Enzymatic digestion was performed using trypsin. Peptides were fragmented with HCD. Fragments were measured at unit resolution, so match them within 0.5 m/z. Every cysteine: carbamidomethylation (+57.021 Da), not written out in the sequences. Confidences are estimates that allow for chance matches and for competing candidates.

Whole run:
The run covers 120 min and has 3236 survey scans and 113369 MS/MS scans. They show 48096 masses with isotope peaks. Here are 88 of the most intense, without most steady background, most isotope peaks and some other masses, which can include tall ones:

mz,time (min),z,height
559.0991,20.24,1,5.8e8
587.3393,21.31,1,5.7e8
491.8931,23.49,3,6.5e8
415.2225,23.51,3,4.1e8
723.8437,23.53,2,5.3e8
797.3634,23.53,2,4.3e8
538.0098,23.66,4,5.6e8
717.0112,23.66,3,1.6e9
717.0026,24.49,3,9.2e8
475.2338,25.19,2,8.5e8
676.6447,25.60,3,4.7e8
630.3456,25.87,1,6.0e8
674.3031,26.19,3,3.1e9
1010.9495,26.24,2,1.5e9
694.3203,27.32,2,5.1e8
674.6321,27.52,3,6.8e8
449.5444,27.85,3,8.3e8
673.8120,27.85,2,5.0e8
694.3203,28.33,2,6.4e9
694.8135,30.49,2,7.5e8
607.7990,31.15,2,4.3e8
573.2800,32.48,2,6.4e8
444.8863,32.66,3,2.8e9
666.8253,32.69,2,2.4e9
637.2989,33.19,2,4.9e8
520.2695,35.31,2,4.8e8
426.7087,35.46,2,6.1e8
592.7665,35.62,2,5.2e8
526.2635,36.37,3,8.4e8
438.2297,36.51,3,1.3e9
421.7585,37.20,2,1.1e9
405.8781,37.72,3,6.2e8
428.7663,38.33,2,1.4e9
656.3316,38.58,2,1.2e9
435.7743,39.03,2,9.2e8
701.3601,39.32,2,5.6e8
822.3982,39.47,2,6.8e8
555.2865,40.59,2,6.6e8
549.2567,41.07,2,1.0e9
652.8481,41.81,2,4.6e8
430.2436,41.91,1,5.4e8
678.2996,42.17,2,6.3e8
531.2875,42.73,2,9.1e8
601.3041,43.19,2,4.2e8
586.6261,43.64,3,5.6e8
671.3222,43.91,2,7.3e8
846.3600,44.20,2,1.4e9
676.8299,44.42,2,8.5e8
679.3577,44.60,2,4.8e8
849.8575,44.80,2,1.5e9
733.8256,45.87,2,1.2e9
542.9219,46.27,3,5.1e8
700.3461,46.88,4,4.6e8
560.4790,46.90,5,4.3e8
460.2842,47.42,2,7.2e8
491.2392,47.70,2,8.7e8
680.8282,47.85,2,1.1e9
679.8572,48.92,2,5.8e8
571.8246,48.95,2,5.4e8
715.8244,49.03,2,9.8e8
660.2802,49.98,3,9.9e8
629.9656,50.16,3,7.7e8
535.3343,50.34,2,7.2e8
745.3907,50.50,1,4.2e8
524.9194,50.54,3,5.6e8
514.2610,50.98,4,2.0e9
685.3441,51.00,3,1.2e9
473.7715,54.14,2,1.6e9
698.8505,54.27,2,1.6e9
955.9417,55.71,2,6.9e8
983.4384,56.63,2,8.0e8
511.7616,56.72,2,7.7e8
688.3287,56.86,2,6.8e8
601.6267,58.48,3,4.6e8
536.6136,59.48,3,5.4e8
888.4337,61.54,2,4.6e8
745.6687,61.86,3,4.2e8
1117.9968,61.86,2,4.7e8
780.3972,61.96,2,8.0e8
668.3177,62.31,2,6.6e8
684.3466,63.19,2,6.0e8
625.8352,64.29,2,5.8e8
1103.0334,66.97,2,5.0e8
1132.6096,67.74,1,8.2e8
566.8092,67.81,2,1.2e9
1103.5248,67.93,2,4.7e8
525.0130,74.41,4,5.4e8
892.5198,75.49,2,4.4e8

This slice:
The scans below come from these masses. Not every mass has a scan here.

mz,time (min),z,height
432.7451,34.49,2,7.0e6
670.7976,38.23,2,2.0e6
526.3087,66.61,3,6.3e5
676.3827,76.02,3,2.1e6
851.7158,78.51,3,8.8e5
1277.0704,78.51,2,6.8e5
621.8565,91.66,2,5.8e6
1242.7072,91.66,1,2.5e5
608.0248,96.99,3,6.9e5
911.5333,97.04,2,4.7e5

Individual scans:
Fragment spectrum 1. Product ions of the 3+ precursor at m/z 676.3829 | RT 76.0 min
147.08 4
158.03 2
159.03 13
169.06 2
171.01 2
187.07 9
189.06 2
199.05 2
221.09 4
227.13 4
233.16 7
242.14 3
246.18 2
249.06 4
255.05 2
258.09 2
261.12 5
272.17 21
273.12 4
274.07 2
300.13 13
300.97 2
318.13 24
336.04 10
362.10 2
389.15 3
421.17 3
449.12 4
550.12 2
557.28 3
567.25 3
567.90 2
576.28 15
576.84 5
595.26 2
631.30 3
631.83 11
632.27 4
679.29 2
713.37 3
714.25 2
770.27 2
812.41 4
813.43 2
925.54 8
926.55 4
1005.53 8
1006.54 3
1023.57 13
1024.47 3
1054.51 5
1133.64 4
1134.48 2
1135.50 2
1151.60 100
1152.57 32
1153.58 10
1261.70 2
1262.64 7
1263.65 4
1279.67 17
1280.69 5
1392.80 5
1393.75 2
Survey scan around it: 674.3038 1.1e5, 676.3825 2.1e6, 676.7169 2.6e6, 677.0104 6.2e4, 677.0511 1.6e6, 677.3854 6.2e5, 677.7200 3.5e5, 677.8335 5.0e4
Best match: LWSTFLQPELVRPALEK
Estimated probability: 99%
Alternatives: nothing close
Fragment annotation:
  147.08 y_1
  389.15 y_3
  557.28 y_5
  713.37 y_6
  812.41 y_7
  925.54 y_8
  1054.51 y_9
  1151.60 y_10
  576.28 y_10++
  1279.67 y_11
  1392.80 y_12
  300.13 b_2
  318.13 b_5++
  258.09 y_2-H2O
  1133.64 y_10-H2O
  567.25 y_10-H2O++
  1261.70 y_11-H2O
  1262.64 y_11-NH3
  631.30 y_11-H2O++
  272.17 a_2
  159.03 immonium W
  714.25 y_6 13C
  813.43 y_7 13C
  926.55 y_8 13C
  1134.48 y_10-H2O 13C
  1152.57 y_10 13C
  1263.65 y_11-NH3 13C
  1280.69 y_11 13C
  1393.75 y_12 13C

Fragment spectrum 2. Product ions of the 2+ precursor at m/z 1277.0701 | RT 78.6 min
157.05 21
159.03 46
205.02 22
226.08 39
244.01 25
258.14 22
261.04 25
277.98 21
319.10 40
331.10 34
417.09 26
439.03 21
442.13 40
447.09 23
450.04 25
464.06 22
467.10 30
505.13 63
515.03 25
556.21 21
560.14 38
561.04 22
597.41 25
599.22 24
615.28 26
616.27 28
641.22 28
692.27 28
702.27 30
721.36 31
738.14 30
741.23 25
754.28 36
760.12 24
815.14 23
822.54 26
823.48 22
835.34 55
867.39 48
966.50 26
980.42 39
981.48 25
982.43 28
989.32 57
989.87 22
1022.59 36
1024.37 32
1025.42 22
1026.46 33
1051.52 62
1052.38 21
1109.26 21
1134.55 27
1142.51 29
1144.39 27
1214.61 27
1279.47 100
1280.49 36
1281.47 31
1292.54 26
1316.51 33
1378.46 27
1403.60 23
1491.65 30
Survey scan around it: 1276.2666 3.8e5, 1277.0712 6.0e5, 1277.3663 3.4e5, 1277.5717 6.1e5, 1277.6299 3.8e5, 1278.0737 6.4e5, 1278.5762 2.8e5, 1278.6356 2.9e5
Best match: GVENDTPYWLVGNSWNTDWGDK
Estimated probability: 99%
Alternatives: nothing close
Fragment annotation:
  319.10 y_3
  505.13 y_4
  721.36 y_6
  835.34 y_7
  1279.47 y_11
  1378.46 y_12
  1491.65 y_13
  1134.55 y_19++
  157.05 b_2
  515.03 b_5
  616.27 b_6
  244.01 y_2-H2O
  599.22 b_6-NH3
  258.14 a_3
  159.03 immonium W
  1280.49 y_11 13C

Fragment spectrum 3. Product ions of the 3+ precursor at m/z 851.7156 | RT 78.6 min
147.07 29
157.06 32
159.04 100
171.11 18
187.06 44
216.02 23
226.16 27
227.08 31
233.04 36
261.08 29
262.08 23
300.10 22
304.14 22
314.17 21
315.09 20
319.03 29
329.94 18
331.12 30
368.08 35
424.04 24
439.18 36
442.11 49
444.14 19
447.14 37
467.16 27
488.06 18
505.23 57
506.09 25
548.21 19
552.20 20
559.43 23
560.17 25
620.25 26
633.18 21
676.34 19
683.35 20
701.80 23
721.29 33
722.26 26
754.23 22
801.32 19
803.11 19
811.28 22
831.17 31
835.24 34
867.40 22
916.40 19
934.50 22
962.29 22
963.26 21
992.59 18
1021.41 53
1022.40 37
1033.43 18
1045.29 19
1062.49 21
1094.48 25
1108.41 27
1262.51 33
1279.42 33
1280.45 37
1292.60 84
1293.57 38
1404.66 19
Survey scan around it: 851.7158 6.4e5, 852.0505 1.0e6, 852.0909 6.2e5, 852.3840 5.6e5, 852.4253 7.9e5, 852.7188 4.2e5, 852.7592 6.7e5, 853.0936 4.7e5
The same neutral mass as scan 2, in a different charge state and at about the same time. The peaks in common include scan 2's b_2, y_3, y_4, y_6, y_7 and y_11.
Best match: GVENDTPYWLVGNSWNTDWGDK
Estimated probability: 99%
Alternatives: nothing close
Fragment annotation:
  147.07 y_1
  262.08 y_2
  319.03 y_3
  505.23 y_4
  620.25 y_5
  721.29 y_6
  835.24 y_7
  1021.41 y_8
  1108.41 y_9
  1279.42 y_11
  157.06 b_2
  1062.49 b_9
  1045.29 b_9-NH3
  159.04 immonium W
  506.09 y_4 13C
  1022.40 y_8 13C

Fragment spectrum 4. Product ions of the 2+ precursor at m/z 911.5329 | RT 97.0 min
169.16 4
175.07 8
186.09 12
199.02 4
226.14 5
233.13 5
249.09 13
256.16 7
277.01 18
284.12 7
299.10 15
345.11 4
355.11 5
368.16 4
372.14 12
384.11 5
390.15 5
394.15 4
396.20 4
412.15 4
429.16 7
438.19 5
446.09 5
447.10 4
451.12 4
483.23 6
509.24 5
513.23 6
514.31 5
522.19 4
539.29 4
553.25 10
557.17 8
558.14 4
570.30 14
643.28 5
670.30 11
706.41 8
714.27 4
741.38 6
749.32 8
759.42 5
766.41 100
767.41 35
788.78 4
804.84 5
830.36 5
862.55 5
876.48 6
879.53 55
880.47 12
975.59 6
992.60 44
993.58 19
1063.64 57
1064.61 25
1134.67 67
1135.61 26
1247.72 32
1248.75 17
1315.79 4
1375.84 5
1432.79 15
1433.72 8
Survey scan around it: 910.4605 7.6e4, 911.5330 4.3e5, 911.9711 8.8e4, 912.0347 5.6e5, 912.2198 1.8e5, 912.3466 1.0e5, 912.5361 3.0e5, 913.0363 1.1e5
Best match: EFLGQLAALLPVGPGALR
Estimated probability: 99%
Alternatives: nothing close
Fragment annotation:
  175.07 y_1
  513.23 y_5
  570.30 y_6
  766.41 y_8
  879.53 y_9
  992.60 y_10
  1063.64 y_11
  1134.67 y_12
  1247.72 y_13
  1375.84 y_14
  1432.79 y_15
  277.01 b_2
  390.15 b_3
  759.42 b_7
  830.36 b_8
  553.25 y_6-NH3
  749.32 y_8-NH3
  862.55 y_9-NH3
  975.59 y_10-NH3
  372.14 b_3-H2O
  429.16 b_4-H2O
  557.17 b_5-H2O
  670.30 b_6-H2O
  741.38 b_7-H2O
  249.09 a_2
  767.41 y_8 13C
  880.47 y_9 13C
  993.58 y_10 13C
  1064.61 y_11 13C
  1248.75 y_13 13C
  1433.72 y_15 13C

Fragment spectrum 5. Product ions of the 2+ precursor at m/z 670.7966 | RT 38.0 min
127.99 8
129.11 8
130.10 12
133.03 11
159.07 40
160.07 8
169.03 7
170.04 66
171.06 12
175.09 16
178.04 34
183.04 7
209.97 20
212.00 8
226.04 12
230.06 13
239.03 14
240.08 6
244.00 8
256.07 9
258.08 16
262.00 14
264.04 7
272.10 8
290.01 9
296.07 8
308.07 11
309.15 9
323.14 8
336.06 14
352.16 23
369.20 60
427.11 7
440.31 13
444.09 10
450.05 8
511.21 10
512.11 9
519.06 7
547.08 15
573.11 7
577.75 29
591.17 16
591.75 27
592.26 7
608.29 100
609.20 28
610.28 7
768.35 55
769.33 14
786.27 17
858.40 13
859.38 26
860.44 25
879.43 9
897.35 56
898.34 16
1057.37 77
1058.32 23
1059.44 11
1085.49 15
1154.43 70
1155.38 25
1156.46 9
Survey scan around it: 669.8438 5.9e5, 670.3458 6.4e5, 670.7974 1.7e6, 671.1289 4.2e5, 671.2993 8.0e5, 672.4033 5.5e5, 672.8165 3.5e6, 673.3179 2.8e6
Best match: WPCECPAAPPR
Estimated probability: 99%
Alternatives: nothing close
Fragment annotation:
  175.09 y_1
  272.10 y_2
  369.20 y_3
  440.31 y_4
  511.21 y_5
  608.29 y_6
  768.35 y_7
  897.35 y_8
  1057.37 y_9
  1154.43 y_10
  577.75 y_10++
  444.09 b_3
  573.11 b_4
  352.16 y_3-NH3
  427.11 b_3-NH3
  256.07 a_2
  609.20 y_6 13C
  769.33 y_7 13C
  898.34 y_8 13C
  1058.32 y_9 13C
  1155.38 y_10 13C

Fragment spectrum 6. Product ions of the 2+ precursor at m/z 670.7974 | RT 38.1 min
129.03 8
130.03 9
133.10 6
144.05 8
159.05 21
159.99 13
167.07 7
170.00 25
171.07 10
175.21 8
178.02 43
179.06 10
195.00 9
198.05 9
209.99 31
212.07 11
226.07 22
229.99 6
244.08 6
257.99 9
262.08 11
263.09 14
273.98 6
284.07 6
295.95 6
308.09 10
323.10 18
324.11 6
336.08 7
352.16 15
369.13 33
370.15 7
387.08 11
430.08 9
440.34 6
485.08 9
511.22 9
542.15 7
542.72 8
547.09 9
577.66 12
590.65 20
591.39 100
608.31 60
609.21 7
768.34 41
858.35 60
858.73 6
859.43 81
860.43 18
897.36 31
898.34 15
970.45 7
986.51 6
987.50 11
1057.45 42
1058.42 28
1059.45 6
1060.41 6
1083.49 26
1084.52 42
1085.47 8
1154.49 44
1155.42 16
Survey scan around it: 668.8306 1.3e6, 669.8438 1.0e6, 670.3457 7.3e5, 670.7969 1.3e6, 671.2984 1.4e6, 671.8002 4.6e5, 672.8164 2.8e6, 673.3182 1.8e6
Same precursor as scan 5 and at about the same time. The peaks in common include scan 5's y_3, y_5, y_6, y_7, y_8, y_9, y_10 and y_10++.
Best match: WPCECPAAPPR
Estimated probability: 99%
Alternatives: nothing close
Fragment annotation:
  175.21 y_1
  369.13 y_3
  511.22 y_5
  608.31 y_6
  768.34 y_7
  897.36 y_8
  1057.45 y_9
  1154.49 y_10
  577.66 y_10++
  284.07 b_2
  352.16 y_3-NH3
  370.15 y_3 13C
  609.21 y_6 13C
  898.34 y_8 13C
  1058.42 y_9 13C
  1155.42 y_10 13C

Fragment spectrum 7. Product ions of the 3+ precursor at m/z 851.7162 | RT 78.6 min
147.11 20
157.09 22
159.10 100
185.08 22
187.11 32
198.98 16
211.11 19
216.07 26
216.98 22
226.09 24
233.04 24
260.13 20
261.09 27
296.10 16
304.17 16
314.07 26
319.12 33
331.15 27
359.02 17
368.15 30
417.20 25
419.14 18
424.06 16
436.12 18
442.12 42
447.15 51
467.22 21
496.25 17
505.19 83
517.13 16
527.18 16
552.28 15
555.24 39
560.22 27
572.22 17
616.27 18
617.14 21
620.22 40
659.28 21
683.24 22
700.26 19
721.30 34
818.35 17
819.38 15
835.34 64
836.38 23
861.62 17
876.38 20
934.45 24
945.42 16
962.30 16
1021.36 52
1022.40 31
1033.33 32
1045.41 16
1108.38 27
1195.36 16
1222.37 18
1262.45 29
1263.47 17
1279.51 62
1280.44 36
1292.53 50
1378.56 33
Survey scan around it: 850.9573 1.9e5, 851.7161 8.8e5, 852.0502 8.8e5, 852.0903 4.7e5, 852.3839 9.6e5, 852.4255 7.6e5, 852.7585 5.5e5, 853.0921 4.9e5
The same neutral mass as scan 2, in a different charge state and at about the same time. Shared peaks include scan 2's b_2, b_6, y_3, y_4, y_6, y_7, y_11 and y_12.
Best match: GVENDTPYWLVGNSWNTDWGDK
Estimated probability: 99%
Alternatives: nothing close
Fragment annotation:
  147.11 y_1
  319.12 y_3
  505.19 y_4
  620.22 y_5
  721.30 y_6
  835.34 y_7
  1021.36 y_8
  1108.38 y_9
  555.24 y_9++
  1222.37 y_10
  1279.51 y_11
  1378.56 y_12
  157.09 b_2
  616.27 b_6
  876.38 b_8
  818.35 y_7-NH3
  1262.45 y_11-NH3
  1045.41 b_9-NH3
  159.10 immonium W
  836.38 y_7 13C
  1022.40 y_8 13C
  1263.47 y_11-NH3 13C
  1280.44 y_11 13C

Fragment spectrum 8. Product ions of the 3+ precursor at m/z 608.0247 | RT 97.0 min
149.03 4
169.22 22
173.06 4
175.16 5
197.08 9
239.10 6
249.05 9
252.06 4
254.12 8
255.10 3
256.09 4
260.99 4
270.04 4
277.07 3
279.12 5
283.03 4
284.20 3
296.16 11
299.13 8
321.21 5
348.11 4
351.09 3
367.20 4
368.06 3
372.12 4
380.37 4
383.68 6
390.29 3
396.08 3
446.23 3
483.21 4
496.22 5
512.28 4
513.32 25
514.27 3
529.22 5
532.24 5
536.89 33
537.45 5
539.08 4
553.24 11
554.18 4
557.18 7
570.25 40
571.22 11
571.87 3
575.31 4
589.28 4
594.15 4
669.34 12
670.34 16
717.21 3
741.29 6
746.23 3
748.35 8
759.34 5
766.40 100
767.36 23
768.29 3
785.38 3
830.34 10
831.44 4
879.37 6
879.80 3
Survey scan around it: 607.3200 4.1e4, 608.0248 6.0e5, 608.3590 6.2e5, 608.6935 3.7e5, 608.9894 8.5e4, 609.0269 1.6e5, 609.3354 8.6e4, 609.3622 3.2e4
The same neutral mass as scan 4, at another charge and at about the same time. The peaks in common include scan 4's b_2, b_3, b_7, b_8, y_1, y_5, y_6 and y_8.
Best match: EFLGQLAALLPVGPGALR
Estimated probability: 99%
Alternatives: nothing close
Fragment annotation:
  175.16 y_1
  513.32 y_5
  570.25 y_6
  669.34 y_7
  766.40 y_8
  532.24 y_11++
  277.07 b_2
  390.29 b_3
  575.31 b_5
  759.34 b_7
  830.34 b_8
  553.24 y_6-NH3
  748.35 y_8-H2O
  372.12 b_3-H2O
  557.18 b_5-H2O
  670.34 b_6-H2O
  741.29 b_7-H2O
  249.05 a_2
  514.27 y_5 13C
  554.18 y_6-NH3 13C
  571.22 y_6 13C
  767.36 y_8 13C
  831.44 b_8 13C

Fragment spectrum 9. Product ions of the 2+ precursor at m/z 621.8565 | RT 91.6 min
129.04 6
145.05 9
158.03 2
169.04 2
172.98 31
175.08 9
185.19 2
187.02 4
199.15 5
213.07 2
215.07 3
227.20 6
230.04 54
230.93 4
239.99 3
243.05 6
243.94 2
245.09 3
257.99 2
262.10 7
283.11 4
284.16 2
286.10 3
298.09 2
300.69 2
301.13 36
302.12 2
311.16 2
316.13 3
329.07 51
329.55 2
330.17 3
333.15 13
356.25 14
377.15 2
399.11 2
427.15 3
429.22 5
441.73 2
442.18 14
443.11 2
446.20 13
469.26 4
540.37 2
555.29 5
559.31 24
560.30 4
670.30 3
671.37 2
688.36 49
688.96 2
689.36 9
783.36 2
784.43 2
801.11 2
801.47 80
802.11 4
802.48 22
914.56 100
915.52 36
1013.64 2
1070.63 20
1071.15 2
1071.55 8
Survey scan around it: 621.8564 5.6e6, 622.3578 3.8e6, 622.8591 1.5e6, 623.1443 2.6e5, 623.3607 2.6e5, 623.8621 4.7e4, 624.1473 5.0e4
Best match: [+43.0058]-EGVIIEILASR
Estimated probability: 90%
Alternatives: nothing close
Fragment annotation:
  175.08 y_1
  262.10 y_2
  333.15 y_3
  446.20 y_4
  559.31 y_5
  688.36 y_6
  801.47 y_7
  914.56 y_8
  1013.64 y_9
  1070.63 y_10
  172.98 b_1
  230.04 b_2
  329.07 b_3
  442.18 b_4
  555.29 b_5
  158.03 y_1-NH3
  245.09 y_2-NH3
  316.13 y_3-NH3
  429.22 y_4-NH3
  670.30 y_6-H2O
  783.36 y_7-H2O
  311.16 b_3-H2O
  145.05 a_1
  301.13 a_3
  443.11 b_4 13C
  560.30 y_5 13C
  915.52 y_8 13C

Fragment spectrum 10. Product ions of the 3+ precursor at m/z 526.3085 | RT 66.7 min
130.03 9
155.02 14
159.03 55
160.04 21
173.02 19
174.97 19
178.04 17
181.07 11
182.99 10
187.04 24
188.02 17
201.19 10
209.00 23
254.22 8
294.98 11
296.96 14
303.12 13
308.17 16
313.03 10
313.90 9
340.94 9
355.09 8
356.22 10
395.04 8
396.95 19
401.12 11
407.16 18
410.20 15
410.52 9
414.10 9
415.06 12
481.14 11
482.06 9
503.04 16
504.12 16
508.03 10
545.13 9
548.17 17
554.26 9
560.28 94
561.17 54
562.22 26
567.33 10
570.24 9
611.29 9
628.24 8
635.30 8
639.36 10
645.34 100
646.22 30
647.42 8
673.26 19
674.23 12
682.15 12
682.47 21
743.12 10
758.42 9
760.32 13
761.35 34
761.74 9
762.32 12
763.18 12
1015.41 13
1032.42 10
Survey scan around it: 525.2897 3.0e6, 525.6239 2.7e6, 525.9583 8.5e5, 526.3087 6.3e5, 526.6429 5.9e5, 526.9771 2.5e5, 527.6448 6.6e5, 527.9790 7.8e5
Best match: HAVVFQHIPLFLR
Estimated probability: 99%
Alternatives: nothing close
Fragment annotation:
  174.97 y_1
  548.17 y_4
  645.34 y_5
  758.42 y_6
  635.30 y_10++
  209.00 b_2
  308.17 b_3
  407.16 b_4
  554.26 b_5
  682.47 b_6
  410.20 b_7++
  181.07 a_2
  646.22 y_5 13C

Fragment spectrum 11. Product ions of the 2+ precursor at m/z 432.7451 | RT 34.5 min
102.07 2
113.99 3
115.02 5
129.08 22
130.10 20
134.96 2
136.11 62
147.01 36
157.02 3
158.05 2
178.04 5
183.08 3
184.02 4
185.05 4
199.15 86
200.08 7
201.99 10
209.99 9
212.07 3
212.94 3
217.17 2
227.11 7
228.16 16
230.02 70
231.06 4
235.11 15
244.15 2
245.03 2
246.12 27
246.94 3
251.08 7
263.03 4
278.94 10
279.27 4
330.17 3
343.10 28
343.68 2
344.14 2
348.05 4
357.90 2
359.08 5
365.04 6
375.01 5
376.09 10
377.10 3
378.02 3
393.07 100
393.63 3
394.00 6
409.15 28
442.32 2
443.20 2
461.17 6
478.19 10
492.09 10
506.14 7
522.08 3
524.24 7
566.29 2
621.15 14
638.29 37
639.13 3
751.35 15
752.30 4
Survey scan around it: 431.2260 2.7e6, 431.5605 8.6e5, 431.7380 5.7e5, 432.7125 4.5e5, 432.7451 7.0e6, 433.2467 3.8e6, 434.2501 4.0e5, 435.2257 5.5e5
Best match: LINDYVK
Estimated probability: 90%
Alternatives: nothing close
Fragment annotation:
  147.01 y_1
  246.12 y_2
  409.15 y_3
  524.24 y_4
  638.29 y_5
  751.35 y_6
  376.09 y_6++
  227.11 b_2
  129.08 y_1-H2O
  228.16 y_2-H2O
  506.14 y_4-H2O
  621.15 y_5-NH3
  199.15 a_2
  136.11 immonium Y
  639.13 y_5 13C
  752.30 y_6 13C

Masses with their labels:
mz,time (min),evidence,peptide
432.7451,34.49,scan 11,LINDYVK
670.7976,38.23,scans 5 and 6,WPCECPAAPPR
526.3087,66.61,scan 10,HAVVFQHIPLFLR
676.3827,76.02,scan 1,LWSTFLQPELVRPALEK
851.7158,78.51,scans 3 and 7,GVENDTPYWLVGNSWNTDWGDK
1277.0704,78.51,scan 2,GVENDTPYWLVGNSWNTDWGDK
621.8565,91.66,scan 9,[+43.0058]-EGVIIEILASR
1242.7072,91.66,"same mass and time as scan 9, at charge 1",[+43.0058]-EGVIIEILASR
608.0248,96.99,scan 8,EFLGQLAALLPVGPGALR
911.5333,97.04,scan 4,EFLGQLAALLPVGPGALR